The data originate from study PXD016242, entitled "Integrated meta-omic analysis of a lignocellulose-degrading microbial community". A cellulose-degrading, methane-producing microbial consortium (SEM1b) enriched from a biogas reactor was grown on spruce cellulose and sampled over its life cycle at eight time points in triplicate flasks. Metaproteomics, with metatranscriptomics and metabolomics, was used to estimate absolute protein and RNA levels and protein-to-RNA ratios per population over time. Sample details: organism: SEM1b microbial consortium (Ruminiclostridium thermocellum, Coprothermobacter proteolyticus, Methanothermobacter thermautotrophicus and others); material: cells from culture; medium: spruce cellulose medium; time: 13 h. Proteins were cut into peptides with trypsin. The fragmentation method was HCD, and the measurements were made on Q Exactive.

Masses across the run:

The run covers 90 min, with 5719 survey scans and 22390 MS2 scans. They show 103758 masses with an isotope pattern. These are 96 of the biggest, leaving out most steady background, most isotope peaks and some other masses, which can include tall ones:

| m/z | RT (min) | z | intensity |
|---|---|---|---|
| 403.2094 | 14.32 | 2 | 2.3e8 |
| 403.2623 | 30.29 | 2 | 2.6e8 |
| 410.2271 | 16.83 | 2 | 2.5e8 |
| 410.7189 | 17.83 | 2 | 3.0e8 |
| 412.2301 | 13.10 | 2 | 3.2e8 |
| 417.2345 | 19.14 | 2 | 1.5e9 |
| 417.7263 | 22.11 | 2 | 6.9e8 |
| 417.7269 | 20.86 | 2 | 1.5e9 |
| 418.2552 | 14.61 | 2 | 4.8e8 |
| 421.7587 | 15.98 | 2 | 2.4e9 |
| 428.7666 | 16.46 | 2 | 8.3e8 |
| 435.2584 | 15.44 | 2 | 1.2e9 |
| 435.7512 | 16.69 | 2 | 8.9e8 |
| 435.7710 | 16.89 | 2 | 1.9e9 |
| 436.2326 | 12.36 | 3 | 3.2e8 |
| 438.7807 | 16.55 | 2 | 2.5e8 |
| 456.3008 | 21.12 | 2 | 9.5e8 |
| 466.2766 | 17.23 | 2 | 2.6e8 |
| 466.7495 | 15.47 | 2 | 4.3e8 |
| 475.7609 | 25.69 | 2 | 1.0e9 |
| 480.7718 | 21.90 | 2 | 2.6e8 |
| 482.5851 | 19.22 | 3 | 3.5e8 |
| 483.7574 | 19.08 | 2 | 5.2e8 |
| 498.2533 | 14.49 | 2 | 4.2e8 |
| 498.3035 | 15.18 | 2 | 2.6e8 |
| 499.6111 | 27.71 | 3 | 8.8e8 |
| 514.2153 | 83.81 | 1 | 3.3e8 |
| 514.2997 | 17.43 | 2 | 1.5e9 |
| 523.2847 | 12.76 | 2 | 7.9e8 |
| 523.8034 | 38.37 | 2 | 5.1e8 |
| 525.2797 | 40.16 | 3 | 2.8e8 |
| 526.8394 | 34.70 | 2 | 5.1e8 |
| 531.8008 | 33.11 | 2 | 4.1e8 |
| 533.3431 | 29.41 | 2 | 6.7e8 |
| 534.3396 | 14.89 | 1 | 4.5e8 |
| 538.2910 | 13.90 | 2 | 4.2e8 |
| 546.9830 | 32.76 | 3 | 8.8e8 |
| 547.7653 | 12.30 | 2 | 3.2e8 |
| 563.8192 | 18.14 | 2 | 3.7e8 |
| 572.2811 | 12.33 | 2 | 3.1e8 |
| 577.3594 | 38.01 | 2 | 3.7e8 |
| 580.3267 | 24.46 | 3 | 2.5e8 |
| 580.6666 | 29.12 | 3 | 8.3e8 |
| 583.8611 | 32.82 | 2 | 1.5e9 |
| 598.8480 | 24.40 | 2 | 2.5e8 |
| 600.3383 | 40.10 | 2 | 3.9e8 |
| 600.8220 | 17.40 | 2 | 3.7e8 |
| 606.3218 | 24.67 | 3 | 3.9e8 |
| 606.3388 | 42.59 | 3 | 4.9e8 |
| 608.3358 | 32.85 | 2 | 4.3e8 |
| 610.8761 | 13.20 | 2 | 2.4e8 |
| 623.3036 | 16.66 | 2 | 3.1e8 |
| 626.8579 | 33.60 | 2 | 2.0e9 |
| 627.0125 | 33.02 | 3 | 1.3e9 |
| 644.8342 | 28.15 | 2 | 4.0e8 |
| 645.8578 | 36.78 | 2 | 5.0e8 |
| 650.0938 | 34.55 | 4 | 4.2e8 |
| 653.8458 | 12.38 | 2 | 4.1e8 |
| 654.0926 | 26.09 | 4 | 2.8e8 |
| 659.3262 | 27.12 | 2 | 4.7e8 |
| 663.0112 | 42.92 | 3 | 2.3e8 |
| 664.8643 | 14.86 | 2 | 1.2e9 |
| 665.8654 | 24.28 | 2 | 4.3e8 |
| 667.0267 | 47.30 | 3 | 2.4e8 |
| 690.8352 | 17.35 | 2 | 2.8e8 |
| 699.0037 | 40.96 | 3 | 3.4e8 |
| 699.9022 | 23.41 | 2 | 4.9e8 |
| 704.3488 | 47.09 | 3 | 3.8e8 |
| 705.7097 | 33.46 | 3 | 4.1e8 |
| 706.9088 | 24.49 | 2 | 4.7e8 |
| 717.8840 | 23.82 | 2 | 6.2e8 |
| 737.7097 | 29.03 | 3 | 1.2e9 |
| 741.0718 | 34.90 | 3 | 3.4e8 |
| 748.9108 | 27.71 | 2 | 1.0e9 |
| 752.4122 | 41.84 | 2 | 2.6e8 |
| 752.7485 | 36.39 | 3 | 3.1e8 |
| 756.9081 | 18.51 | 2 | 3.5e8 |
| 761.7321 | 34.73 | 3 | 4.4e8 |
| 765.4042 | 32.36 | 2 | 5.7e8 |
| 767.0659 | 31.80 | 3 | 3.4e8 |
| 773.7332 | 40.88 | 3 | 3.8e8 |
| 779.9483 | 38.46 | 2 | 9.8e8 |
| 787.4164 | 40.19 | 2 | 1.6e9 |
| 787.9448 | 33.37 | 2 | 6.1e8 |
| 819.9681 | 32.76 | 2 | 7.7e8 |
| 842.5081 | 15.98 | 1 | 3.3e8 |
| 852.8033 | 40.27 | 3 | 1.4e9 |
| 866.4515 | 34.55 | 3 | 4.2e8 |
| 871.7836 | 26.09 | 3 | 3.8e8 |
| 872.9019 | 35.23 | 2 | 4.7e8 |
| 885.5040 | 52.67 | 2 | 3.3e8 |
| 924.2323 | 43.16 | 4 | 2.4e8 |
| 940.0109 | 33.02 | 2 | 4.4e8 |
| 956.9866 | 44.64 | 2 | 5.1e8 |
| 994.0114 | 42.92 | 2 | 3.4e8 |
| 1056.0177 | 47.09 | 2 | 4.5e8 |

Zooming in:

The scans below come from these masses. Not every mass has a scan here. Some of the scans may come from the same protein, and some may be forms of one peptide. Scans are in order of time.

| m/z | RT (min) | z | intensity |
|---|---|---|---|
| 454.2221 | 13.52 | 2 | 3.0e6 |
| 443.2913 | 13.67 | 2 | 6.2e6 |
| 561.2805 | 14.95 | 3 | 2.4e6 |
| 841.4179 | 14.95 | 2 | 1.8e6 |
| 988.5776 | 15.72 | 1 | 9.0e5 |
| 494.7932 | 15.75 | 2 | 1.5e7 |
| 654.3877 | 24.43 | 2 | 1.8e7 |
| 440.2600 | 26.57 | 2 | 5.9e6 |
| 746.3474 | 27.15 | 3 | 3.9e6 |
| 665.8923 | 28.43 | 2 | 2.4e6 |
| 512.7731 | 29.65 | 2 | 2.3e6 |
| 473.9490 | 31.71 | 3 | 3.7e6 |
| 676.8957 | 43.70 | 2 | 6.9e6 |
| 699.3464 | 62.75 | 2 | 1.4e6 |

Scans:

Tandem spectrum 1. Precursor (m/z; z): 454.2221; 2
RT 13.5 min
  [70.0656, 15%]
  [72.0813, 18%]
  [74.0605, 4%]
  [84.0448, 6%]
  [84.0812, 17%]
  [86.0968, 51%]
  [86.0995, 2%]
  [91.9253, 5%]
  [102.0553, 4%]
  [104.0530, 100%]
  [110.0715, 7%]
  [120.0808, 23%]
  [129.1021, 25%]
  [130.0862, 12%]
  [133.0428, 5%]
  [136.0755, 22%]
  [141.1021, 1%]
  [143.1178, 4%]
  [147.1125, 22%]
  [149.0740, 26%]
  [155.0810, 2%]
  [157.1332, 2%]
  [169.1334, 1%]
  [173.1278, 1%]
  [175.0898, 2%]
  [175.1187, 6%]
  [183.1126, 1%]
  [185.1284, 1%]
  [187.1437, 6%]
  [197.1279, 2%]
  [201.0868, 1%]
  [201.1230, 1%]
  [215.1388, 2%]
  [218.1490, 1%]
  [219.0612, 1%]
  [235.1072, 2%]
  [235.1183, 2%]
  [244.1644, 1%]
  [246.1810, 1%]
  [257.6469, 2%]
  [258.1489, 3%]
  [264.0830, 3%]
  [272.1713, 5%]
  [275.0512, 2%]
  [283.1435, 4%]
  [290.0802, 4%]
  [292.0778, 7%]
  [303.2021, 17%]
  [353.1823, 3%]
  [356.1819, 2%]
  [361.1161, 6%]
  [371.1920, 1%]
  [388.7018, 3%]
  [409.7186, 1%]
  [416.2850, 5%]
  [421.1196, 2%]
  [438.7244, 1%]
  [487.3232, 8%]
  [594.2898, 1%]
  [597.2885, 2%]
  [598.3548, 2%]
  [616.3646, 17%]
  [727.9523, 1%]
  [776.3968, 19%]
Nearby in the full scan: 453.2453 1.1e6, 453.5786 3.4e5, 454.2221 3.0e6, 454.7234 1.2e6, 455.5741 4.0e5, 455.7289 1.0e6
First choice: MC[Carbamidomethyl]EAIGVK, 0.99
Peak identities:
m/z 72.08: imm. V
m/z 84.04: imm. E-H2O
m/z 84.08: imm. K-NH3
m/z 86.10: imm. L/I
m/z 102.06: imm. E
m/z 104.05: imm. M
m/z 129.10: y1-H2O
m/z 130.09: y1-NH3
m/z 133.04: imm. C(cam)
m/z 147.11: y1
m/z 157.13: int(AI-CO)
m/z 185.13: int(AI)
m/z 201.09: int(EA)
m/z 244.16: y5++
m/z 246.18: y2
m/z 264.08: a2
m/z 290.08: int(C[Carbamidomethyl]E)
m/z 292.08: b2
m/z 303.20: y3
m/z 361.12: int(C[Carbamidomethyl]EA)
m/z 371.19: int(EAIG)
m/z 388.70: y7++
m/z 416.29: y4
m/z 421.12: b3
m/z 487.32: y5
m/z 598.35: y6-H2O
m/z 616.36: y6
m/z 776.40: y7

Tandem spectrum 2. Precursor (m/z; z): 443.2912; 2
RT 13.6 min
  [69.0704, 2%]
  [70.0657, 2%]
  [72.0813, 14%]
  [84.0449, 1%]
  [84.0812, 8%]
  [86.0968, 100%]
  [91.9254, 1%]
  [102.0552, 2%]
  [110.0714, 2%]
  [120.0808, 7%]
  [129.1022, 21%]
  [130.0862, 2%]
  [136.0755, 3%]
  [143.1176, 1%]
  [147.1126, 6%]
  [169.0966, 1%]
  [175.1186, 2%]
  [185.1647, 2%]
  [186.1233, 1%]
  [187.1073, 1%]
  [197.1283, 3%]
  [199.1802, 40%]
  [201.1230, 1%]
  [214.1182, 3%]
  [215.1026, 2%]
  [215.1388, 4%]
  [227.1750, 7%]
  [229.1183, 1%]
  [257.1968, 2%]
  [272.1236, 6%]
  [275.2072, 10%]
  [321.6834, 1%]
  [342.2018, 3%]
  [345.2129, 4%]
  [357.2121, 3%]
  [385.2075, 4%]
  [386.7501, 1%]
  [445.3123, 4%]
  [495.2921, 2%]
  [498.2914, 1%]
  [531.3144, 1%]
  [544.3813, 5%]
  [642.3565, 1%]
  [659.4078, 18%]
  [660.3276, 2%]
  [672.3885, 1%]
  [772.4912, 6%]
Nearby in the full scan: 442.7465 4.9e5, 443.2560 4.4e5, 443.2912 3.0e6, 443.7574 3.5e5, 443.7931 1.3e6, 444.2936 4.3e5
First choice: IIDVGIKK, 0.99
Peak identities:
m/z 72.08: imm. V
m/z 84.08: imm. K-NH3
m/z 86.10: imm. L/I
m/z 129.10: y1-H2O
m/z 130.09: y1-NH3
m/z 147.11: y1
m/z 187.11: int(DV-CO)
m/z 199.18: a2
m/z 201.12: int(ID-CO)
m/z 215.10: int(DV)
m/z 227.18: b2
m/z 229.12: int(ID)
m/z 257.20: y2-H2O
m/z 272.12: int(DVG)
m/z 275.21: y2
m/z 342.20: b3
m/z 385.21: int(IDVG)
m/z 386.75: y7++
m/z 445.31: y4
m/z 498.29: b5
m/z 544.38: y5
m/z 659.41: y6
m/z 772.49: y7

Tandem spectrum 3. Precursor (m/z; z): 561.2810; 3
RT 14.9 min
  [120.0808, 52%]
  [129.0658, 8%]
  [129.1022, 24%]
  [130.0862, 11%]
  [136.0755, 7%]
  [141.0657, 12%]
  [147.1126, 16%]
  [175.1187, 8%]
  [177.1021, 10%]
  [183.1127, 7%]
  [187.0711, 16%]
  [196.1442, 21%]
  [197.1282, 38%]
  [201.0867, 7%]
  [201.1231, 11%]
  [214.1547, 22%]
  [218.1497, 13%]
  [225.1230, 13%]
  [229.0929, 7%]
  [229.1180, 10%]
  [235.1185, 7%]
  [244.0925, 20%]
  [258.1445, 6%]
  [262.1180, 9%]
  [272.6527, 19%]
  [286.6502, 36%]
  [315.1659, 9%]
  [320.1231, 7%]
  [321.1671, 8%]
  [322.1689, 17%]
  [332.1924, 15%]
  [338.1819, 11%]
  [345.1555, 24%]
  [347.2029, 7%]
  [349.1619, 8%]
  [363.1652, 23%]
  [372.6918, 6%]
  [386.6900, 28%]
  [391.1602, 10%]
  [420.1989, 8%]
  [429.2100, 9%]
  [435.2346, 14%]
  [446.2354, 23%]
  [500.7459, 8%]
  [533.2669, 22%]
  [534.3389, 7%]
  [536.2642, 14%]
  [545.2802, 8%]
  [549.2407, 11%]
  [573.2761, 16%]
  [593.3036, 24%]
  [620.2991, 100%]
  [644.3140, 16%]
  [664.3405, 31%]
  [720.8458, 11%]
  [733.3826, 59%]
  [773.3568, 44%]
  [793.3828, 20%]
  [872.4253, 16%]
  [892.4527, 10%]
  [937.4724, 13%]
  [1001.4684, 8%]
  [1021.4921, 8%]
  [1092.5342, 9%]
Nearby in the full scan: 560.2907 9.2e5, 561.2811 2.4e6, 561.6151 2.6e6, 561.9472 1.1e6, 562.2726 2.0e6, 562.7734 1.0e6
First choice: QLGGPHAEVEAFNNAK, 0.99
Peak identities:
m/z 120.08: imm. F
m/z 129.10: y1-H2O
m/z 130.09: y1-NH3
m/z 147.11: y1
m/z 201.09: int(AE)
m/z 201.12: y2-NH3
m/z 214.15: a2
m/z 218.15: y2
m/z 225.12: b2-NH3
m/z 229.09: int(NN)
m/z 229.12: int(EV)
m/z 235.12: int(PH)
m/z 262.12: int(FN)
m/z 286.65: b6-H2O++
m/z 315.17: y3-NH3
m/z 322.17: b7-H2O++
m/z 332.19: y3
m/z 338.18: b4-H2O
m/z 349.16: int(GGPH)
m/z 386.69: b8-H2O++
m/z 429.21: y4-NH3
m/z 435.23: b5-H2O
m/z 446.24: y4
m/z 500.75: b10-H2O++
m/z 536.26: b11-H2O++
m/z 573.28: b6-NH3
m/z 593.30: y5
m/z 644.31: b7-NH3
m/z 664.34: y6
m/z 720.85: y14++
m/z 773.36: b8-NH3
m/z 793.38: y7
m/z 872.43: b9-NH3
m/z 892.45: y8
m/z 1001.47: b10-NH3
m/z 1021.49: y9
m/z 1092.53: y10

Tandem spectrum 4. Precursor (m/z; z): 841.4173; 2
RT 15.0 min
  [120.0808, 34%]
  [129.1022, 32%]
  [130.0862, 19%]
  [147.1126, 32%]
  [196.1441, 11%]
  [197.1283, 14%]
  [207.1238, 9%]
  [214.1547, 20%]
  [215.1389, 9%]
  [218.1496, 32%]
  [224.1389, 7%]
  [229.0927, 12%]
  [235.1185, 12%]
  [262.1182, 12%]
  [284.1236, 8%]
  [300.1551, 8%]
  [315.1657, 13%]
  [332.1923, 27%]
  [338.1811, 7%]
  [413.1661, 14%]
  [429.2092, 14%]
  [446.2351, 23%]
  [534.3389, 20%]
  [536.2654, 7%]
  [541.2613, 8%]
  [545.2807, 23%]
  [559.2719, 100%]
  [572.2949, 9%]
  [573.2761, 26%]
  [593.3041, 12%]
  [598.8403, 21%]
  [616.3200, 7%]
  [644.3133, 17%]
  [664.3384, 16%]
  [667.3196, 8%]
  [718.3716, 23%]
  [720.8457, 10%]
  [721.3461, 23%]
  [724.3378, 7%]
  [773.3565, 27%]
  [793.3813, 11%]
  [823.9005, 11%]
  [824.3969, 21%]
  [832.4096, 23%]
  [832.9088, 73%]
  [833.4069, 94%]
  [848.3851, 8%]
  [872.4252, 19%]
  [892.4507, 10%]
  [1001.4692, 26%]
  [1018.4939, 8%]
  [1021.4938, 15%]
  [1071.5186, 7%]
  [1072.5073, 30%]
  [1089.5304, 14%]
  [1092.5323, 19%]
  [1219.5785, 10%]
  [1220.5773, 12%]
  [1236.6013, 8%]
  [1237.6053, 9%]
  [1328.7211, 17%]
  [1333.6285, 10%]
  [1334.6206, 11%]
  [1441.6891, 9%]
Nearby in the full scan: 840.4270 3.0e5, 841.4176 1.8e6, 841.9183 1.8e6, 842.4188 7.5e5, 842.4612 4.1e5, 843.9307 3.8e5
Same neutral mass as scan 3, in a different charge state and at about the same time. Recurring here: that scan's y4, y5, y6, y7, y8, y9, y10 and y14++.
First choice: QLGGPHAEVEAFNNAK, 0.99
Peak identities:
m/z 120.08: imm. F
m/z 129.10: y1-H2O
m/z 130.09: y1-NH3
m/z 147.11: y1
m/z 207.12: int(PH-CO)
m/z 214.15: a2
m/z 218.15: y2
m/z 224.14: b2-H2O
m/z 229.09: int(NN)
m/z 235.12: int(PH)
m/z 262.12: int(FN)
m/z 300.16: int(AEV)
m/z 315.17: y3-NH3
m/z 332.19: y3
m/z 338.18: b4-H2O
m/z 429.21: y4-NH3
m/z 446.24: y4
m/z 536.27: b11-H2O++
m/z 572.29: b6-H2O
m/z 573.28: b6-NH3
m/z 593.30: y5
m/z 644.31: b7-NH3
m/z 664.34: y6
m/z 720.85: y14++
m/z 724.34: b14-NH3++
m/z 773.36: b8-NH3
m/z 793.38: y7
m/z 832.41: precursor-H2O++
m/z 832.91: precursor-NH3++
m/z 833.41: precursor-NH3++ isotope
m/z 872.43: b9-NH3
m/z 892.45: y8
m/z 1001.47: b10-NH3
m/z 1018.49: b10
m/z 1021.49: y9
m/z 1071.52: b11-H2O
m/z 1072.51: b11-NH3
m/z 1089.53: b11
m/z 1092.53: y10
m/z 1219.58: b12-NH3
m/z 1220.58: b12-NH3 isotope
m/z 1236.60: b12
m/z 1237.61: b12 isotope

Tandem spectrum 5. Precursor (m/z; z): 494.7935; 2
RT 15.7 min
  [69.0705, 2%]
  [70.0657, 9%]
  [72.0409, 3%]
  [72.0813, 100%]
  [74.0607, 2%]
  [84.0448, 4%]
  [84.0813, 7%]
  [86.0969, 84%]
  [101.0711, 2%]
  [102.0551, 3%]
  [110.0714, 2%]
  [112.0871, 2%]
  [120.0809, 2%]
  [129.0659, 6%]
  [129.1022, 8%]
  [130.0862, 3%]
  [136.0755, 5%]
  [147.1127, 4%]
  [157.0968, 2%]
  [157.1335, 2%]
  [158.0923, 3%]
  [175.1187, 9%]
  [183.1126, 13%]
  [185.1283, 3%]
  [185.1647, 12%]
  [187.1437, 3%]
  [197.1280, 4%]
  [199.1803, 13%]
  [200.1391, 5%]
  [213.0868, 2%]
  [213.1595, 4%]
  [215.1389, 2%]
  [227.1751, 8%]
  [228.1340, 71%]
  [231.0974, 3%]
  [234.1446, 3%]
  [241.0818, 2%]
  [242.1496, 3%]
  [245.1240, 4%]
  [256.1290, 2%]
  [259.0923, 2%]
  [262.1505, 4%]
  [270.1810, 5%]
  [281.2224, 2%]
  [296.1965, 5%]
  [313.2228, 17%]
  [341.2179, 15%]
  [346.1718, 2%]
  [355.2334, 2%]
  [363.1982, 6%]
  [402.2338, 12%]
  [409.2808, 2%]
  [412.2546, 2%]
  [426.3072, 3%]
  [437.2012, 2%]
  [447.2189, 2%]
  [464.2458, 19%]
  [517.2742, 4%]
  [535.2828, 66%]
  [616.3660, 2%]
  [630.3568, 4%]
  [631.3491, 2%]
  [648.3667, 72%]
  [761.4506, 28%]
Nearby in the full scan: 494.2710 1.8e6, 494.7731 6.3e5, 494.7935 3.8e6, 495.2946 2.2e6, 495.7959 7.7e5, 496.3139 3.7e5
First choice: AGVILATTSR, 0.99
Peak identities:
m/z 72.08: imm. V
m/z 74.06: imm. T
m/z 86.10: imm. L/I
m/z 101.07: a2
m/z 112.09: imm. R-NH3
m/z 129.07: b2
m/z 129.10: int(GV-CO)
m/z 157.10: int(GV)
m/z 157.13: int(LA-CO)
m/z 158.09: y1-NH3
m/z 175.12: y1
m/z 185.13: int(LA)
m/z 185.16: int(VI-CO)
m/z 199.18: int(IL-CO)
m/z 200.14: a3
m/z 213.16: int(VI)
m/z 227.18: int(IL)
m/z 228.13: b3
m/z 245.12: y2-NH3
m/z 262.15: y2
m/z 270.18: int(GVI)
m/z 313.22: a4
m/z 341.22: b4
m/z 346.17: y3-NH3
m/z 363.20: y3
m/z 447.22: y4-NH3
m/z 464.25: y4
m/z 517.27: y5-H2O
m/z 535.28: y5
m/z 630.36: y6-H2O
m/z 648.37: y6
m/z 761.45: y7

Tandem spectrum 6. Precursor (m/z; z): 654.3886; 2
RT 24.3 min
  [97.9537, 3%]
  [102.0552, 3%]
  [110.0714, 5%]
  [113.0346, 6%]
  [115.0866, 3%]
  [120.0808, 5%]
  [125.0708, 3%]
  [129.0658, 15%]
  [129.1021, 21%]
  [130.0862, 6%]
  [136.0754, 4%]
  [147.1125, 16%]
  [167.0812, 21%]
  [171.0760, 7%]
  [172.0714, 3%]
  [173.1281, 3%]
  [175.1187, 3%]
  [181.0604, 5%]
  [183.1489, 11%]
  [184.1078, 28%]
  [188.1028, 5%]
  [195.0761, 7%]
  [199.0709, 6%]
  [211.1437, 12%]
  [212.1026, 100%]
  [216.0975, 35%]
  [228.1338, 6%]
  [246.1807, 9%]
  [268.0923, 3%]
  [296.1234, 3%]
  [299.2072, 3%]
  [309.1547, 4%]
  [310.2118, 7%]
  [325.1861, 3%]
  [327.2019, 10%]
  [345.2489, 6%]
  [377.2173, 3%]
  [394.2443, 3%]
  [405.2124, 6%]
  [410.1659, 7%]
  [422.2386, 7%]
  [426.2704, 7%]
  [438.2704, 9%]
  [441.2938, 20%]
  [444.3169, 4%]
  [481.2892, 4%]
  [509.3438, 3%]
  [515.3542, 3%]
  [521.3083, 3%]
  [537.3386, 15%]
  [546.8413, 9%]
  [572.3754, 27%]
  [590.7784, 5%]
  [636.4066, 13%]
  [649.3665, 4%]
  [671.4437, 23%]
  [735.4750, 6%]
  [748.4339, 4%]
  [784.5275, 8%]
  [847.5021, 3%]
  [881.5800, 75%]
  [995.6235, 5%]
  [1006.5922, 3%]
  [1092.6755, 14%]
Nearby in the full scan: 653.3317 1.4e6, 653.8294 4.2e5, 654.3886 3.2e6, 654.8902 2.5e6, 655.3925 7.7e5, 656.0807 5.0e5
First choice: TNPNPLVGAVVVK, 0.99
Peak identities:
m/z 129.07: int(GA)
m/z 129.10: y1-H2O
m/z 130.09: y1-NH3
m/z 147.11: y1
m/z 183.15: int(PL-CO)
m/z 184.11: int(NP-CO)
m/z 188.10: a2
m/z 199.07: b2-NH3
m/z 211.14: int(PL)
m/z 212.10: int(NP)
m/z 216.10: b2
m/z 228.13: int(VGA)
m/z 246.18: y2
m/z 296.12: b3-NH3
m/z 309.15: int(PNP)
m/z 310.21: int(PLV)
m/z 325.19: int(NPL)
m/z 327.20: int(VGAV)
m/z 345.25: y3
m/z 410.17: b4-NH3
m/z 422.24: int(PNPL)
m/z 438.27: int(PLVGA)
m/z 441.29: y9++
m/z 444.32: y4
m/z 515.35: y5
m/z 521.31: int(PNPLV)
m/z 537.34: int(PLVGAV)
m/z 546.84: y11++
m/z 572.38: y6
m/z 671.44: y7
m/z 784.53: y8
m/z 881.58: y9
m/z 995.62: y10
m/z 1092.68: y11

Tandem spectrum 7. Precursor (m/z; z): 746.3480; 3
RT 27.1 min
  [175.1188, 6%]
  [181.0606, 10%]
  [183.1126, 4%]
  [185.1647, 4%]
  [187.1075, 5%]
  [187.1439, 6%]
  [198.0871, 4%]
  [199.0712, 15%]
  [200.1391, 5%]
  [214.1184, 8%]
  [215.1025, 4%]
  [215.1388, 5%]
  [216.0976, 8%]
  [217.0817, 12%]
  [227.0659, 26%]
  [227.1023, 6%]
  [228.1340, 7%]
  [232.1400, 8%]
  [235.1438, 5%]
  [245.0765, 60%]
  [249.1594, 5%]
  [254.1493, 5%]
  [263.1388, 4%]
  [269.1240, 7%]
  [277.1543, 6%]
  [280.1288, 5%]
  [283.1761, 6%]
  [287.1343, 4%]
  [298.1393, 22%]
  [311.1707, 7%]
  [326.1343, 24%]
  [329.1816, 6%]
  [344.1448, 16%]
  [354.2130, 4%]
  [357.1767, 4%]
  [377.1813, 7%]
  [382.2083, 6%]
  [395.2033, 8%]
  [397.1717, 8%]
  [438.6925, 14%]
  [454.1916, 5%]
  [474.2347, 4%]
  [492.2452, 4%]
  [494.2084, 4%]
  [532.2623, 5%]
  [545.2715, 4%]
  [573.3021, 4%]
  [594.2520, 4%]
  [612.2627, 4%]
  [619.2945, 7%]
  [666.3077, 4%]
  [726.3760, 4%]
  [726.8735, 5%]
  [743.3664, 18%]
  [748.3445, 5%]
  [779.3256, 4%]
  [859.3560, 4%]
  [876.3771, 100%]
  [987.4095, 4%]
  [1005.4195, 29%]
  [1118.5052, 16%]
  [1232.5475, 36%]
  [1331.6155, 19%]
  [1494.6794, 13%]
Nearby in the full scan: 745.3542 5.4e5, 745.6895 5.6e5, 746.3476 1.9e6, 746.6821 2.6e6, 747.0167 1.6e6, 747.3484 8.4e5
First choice: EDVAGGTLYVNLEPC[Carbamidomethyl]SHYGR, 0.99
Peak identities:
m/z 175.12: y1
m/z 187.11: int(DV-CO)
m/z 187.14: int(TL-CO)
m/z 198.09: int(GGT-H2O)
m/z 200.14: int(NL-CO)
m/z 214.12: int(VN)
m/z 215.10: int(DV)
m/z 215.14: int(TL)
m/z 216.10: int(GGT)
m/z 217.08: a2
m/z 227.07: b2-H2O
m/z 227.10: int(EP)
m/z 228.13: int(NL)
m/z 232.14: y2
m/z 235.14: int(YV-CO)
m/z 245.08: b2
m/z 249.16: int(LY-CO)
m/z 263.14: int(YV)
m/z 277.15: int(LY)
m/z 287.13: int(AGGT)
m/z 326.13: b3-H2O
m/z 329.18: int(GGTL)
m/z 344.14: b3
m/z 357.18: int(NLE)
m/z 377.18: int(YVN)
m/z 395.20: y3
m/z 397.17: b4-H2O
m/z 438.69: y7++
m/z 454.19: b5-H2O
m/z 494.21: y8-H2O++
m/z 532.26: y4
m/z 612.26: b7-H2O
m/z 619.29: y5
m/z 666.31: y11++
m/z 779.33: y6
m/z 859.36: y7-NH3
m/z 876.38: y7
m/z 987.41: y8-H2O
m/z 1005.42: y8
m/z 1118.51: y9
m/z 1232.55: y10
m/z 1331.62: y11
m/z 1494.68: y12

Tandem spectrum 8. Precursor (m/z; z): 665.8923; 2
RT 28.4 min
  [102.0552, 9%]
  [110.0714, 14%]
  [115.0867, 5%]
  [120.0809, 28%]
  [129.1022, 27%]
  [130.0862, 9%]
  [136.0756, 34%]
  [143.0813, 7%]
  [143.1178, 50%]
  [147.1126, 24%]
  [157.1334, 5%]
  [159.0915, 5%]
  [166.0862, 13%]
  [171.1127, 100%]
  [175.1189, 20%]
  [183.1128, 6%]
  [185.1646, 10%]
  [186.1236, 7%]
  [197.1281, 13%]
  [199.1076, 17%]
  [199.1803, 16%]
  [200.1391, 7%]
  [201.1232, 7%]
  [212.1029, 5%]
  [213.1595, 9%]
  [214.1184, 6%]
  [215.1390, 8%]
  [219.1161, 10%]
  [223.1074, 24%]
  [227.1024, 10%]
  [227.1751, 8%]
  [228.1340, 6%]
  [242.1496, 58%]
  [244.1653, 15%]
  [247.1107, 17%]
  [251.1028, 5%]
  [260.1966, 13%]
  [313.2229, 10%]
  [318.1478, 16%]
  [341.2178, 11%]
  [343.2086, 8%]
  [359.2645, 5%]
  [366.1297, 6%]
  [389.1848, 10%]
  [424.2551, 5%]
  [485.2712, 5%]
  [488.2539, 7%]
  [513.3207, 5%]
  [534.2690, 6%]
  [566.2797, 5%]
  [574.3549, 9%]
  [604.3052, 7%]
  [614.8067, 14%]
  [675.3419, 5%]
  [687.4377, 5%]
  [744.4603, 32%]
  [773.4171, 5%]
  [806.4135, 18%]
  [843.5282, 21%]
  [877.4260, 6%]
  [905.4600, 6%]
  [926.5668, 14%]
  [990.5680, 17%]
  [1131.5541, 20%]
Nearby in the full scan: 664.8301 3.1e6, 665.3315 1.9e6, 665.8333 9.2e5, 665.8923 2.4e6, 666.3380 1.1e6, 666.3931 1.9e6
First choice: VAAVM[Oxidation]VGINTVLK, 0.99
Peak identities:
m/z 129.10: y1-H2O
m/z 130.09: y1-NH3
m/z 143.12: a2
m/z 147.11: y1
m/z 171.11: b2
m/z 242.15: b3
m/z 260.20: y2
m/z 313.22: a4
m/z 318.15: int(AVM[Oxidation])
m/z 341.22: b4
m/z 359.26: y3
m/z 389.18: int(AAVM[Oxidation])
m/z 424.26: b5-CH4SO
m/z 488.25: b5
m/z 574.35: y5
m/z 687.44: y6
m/z 744.46: y7
m/z 843.53: y8
m/z 926.57: y9-CH4SO
m/z 990.57: y9

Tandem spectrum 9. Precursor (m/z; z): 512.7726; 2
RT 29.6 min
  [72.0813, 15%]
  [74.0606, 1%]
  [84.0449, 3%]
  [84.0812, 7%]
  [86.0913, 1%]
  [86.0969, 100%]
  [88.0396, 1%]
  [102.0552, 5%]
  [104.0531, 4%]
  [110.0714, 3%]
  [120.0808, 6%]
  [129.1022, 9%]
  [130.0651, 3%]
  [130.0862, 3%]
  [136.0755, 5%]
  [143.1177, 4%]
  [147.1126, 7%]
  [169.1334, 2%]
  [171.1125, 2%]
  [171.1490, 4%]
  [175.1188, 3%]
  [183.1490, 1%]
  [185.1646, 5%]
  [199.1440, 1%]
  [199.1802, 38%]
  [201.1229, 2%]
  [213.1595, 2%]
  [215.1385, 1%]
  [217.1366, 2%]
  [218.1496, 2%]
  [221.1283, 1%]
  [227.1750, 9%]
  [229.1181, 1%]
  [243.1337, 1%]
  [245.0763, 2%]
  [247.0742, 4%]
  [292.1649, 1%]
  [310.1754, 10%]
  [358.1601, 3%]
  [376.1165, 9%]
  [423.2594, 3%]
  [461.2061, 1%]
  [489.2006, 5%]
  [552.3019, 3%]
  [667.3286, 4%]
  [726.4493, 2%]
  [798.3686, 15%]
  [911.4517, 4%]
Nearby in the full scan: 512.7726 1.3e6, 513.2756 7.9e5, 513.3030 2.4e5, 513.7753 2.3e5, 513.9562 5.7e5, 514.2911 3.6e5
First choice: LLMDELYK, 0.99
Peak identities:
m/z 84.04: imm. E-H2O
m/z 84.08: imm. K-NH3
m/z 86.10: imm. L/I
m/z 88.04: imm. D
m/z 102.06: imm. E
m/z 104.05: imm. M
m/z 129.10: y1-H2O
m/z 130.09: y1-NH3
m/z 136.08: imm. Y
m/z 147.11: y1
m/z 199.18: a2
m/z 215.14: int(EL-CO)
m/z 227.18: b2
m/z 243.13: int(EL)
m/z 245.08: int(DE)
m/z 247.07: int(MD)
m/z 292.16: y2-H2O
m/z 310.18: y2
m/z 358.16: int(DEL)
m/z 376.12: int(MDE)
m/z 423.26: y3
m/z 489.20: int(LMDE)
m/z 552.30: y4
m/z 667.33: y5
m/z 798.37: y6
m/z 911.45: y7

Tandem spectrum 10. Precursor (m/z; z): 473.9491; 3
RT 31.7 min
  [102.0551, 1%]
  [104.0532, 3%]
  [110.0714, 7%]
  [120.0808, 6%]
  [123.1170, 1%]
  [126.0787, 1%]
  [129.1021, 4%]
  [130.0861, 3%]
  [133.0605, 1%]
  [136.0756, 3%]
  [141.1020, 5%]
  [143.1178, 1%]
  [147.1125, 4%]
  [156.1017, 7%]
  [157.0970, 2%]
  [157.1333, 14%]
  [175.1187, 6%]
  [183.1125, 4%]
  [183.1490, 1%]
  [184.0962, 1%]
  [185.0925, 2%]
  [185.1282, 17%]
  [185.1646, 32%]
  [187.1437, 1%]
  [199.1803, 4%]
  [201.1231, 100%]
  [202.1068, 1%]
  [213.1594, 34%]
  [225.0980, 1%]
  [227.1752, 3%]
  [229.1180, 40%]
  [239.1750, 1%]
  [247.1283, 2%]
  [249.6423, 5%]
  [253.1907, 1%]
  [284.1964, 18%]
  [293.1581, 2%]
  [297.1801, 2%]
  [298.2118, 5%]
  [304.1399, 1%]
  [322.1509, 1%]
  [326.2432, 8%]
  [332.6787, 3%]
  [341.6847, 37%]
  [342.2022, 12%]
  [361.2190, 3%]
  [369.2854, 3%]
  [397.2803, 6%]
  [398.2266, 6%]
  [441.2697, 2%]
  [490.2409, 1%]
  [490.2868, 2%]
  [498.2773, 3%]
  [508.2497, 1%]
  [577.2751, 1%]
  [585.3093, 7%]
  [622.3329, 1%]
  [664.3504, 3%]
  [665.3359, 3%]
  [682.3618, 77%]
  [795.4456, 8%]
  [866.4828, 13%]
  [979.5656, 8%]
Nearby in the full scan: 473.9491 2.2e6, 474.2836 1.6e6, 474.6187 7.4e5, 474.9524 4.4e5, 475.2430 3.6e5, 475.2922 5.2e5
First choice: DIIVLSIPSHGIR, 0.45
Peak identities:
m/z 110.07: imm. H
m/z 175.12: y1
m/z 201.12: a2
m/z 229.12: b2
m/z 304.14: int(PSH-H2O)
m/z 322.15: int(PSH)
m/z 326.24: int(IIV)
m/z 342.20: b3
m/z 441.27: b4
m/z 490.29: y9++
m/z 866.48: y8
m/z 979.57: y9

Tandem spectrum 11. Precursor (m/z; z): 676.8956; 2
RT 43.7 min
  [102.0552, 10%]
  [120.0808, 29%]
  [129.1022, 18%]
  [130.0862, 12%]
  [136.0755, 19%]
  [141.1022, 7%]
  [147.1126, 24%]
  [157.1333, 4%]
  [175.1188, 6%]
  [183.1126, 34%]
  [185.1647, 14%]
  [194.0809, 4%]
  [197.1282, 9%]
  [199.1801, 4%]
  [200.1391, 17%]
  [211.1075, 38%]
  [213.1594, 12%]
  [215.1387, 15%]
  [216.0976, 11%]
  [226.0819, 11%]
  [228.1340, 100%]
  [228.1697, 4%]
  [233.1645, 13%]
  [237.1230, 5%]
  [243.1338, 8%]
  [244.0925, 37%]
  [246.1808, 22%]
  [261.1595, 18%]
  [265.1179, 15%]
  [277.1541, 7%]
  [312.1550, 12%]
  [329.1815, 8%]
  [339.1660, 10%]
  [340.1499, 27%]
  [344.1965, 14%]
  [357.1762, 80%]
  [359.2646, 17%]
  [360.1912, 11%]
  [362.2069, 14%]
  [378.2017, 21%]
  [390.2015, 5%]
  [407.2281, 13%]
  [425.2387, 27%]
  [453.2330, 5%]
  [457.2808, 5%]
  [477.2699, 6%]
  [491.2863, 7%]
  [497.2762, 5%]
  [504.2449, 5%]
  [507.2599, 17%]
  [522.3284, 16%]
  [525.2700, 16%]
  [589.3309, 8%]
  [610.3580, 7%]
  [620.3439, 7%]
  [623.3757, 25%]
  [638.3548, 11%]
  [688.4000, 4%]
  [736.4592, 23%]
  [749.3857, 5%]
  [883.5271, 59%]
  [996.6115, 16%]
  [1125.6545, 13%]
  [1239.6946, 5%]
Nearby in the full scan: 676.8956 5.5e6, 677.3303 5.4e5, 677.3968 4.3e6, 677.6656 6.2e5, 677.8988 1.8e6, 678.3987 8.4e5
First choice: LNEIFITYIVK, 0.99
Peak identities:
m/z 102.06: imm. E
m/z 120.08: imm. F
m/z 129.10: y1-H2O
m/z 130.09: y1-NH3
m/z 136.08: imm. Y
m/z 147.11: y1
m/z 185.16: int(IV-CO)
m/z 197.13: int(IT-H2O)
m/z 200.14: a2
m/z 211.11: b2-NH3
m/z 213.16: int(IV)
m/z 215.14: int(IT)
m/z 216.10: int(NE-CO)
m/z 226.08: int(NE-H2O)
m/z 228.13: b2
m/z 228.17: y2-H2O
m/z 233.16: int(IF-CO)
m/z 237.12: int(TY-CO)
m/z 243.13: int(EI)
m/z 244.09: int(NE)
m/z 246.18: y2
m/z 261.16: int(IF)
m/z 265.12: int(TY)
m/z 277.15: int(YI)
m/z 329.18: a3
m/z 339.17: b3-H2O
m/z 340.15: b3-NH3
m/z 344.20: int(FIT-H2O)
m/z 357.18: b3
m/z 359.26: y3
m/z 360.19: int(ITY-H2O)
m/z 362.21: int(FIT)
m/z 378.20: int(ITY)
m/z 390.20: int(EIF)
m/z 453.23: b4-NH3
m/z 477.27: int(TYIV)
m/z 491.29: int(ITYI)
m/z 504.24: int(NEIF)
m/z 522.33: y4
m/z 525.27: int(FITY)
m/z 623.38: y5
m/z 736.46: y6
m/z 883.53: y7
m/z 996.61: y8
m/z 1125.65: y9
m/z 1239.69: y10

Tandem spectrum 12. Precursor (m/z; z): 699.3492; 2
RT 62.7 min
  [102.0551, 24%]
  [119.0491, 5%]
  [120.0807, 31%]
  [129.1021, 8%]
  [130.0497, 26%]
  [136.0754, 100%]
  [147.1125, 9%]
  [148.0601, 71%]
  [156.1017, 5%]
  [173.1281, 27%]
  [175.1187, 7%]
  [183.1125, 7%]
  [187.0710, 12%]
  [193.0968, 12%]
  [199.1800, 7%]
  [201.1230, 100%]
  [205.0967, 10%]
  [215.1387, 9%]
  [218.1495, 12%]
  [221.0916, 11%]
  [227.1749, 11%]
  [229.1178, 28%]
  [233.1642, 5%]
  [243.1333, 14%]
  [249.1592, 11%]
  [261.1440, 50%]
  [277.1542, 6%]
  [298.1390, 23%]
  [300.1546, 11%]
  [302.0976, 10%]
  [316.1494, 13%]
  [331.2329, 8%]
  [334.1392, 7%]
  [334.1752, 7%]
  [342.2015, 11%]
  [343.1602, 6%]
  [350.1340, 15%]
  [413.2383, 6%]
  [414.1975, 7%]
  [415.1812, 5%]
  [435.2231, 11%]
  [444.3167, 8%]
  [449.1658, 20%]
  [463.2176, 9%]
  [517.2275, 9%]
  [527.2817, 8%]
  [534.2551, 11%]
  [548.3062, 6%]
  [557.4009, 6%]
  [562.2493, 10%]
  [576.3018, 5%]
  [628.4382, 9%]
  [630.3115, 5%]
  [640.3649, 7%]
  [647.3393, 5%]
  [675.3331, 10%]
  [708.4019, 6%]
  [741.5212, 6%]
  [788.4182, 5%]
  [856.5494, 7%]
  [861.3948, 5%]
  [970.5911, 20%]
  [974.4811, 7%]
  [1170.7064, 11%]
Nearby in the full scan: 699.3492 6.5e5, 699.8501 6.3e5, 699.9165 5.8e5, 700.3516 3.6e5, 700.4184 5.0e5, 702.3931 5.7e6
First choice: FGEDILLEGYIE, 0.98
Peak identities:
m/z 102.06: imm. E
m/z 120.08: imm. F
m/z 130.05: y1-H2O
m/z 136.08: imm. Y
m/z 148.06: y1
m/z 205.10: b2
m/z 243.13: y2-H2O
m/z 261.14: y2
m/z 300.15: int(LEG)
m/z 302.10: int(GED)
m/z 334.14: b3
m/z 334.18: int(GYI)
m/z 342.20: int(DIL)
m/z 350.13: int(EGY)
m/z 413.24: int(LLEG)
m/z 415.18: int(GEDI)
m/z 449.17: b4
m/z 463.22: y4-H2O
m/z 534.26: a5
m/z 562.25: b5
m/z 647.34: a6
m/z 675.33: b6
m/z 788.42: b7
m/z 974.48: b9
Another precursor seems to contribute: DISINDLALLIAK, charge 2, m/z 699.92; its peaks: y1 147.11, y2 218.15, b2 229.12, b3 316.15, y3 331.23, y4 444.32, y5 557.40, y6 628.44, y7 741.52, y8 856.55, y9 970.59, y11 1170.71

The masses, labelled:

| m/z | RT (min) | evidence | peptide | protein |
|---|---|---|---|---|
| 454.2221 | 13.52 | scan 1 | MC[Carbamidomethyl]EAIGVK | Riboflavin biosynthesis protein RibD (A3DBL6) |
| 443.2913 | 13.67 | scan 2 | IIDVGIKK | Riboflavin biosynthesis protein RibD (A3DBL6) |
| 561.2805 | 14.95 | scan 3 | QLGGPHAEVEAFNNAK | Riboflavin biosynthesis protein RibD (A3DBL6) |
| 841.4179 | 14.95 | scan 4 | QLGGPHAEVEAFNNAK | Riboflavin biosynthesis protein RibD (A3DBL6) |
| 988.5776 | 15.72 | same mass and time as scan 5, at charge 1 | AGVILATTSR | Riboflavin biosynthesis protein RibD (A3DBL6) |
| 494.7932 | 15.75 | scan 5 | AGVILATTSR | Riboflavin biosynthesis protein RibD (A3DBL6) |
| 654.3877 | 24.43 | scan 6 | TNPNPLVGAVVVK | Riboflavin biosynthesis protein RibD (A3DBL6) |
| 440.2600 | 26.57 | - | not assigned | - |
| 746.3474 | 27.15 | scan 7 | EDVAGGTLYVNLEPC[Carbamidomethyl]SHYGR | Riboflavin biosynthesis protein RibD (A3DBL6) |
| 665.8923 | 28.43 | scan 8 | VAAVM[Oxidation]VGINTVLK | Riboflavin biosynthesis protein RibD (A3DBL6) |
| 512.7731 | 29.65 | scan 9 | LLMDELYK | Riboflavin biosynthesis protein RibD (A3DBL6) |
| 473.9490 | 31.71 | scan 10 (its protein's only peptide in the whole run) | DIIVLSIPSHGIR (only a guess) | gpsA, if the peptide is right (rests on one peptide) |
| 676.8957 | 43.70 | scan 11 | LNEIFITYIVK | Riboflavin biosynthesis protein RibD (A3DBL6) |
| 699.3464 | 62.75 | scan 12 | FGEDILLEGYIE | Riboflavin biosynthesis protein RibD (A3DBL6) |

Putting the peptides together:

- Scans 1, 2, 3, 4, 5, 6, 7, 8, 9, 11 and 12: 10 peptides of Riboflavin biosynthesis protein RibD (Cthe_0104, A3DBL6, Acetivibrio thermocellus). These scans cover residues 22-34, 46-81, 89-96, 135-145, 188-200, 241-250, 280-287, 340-347 and 354-365 of its 365 residues.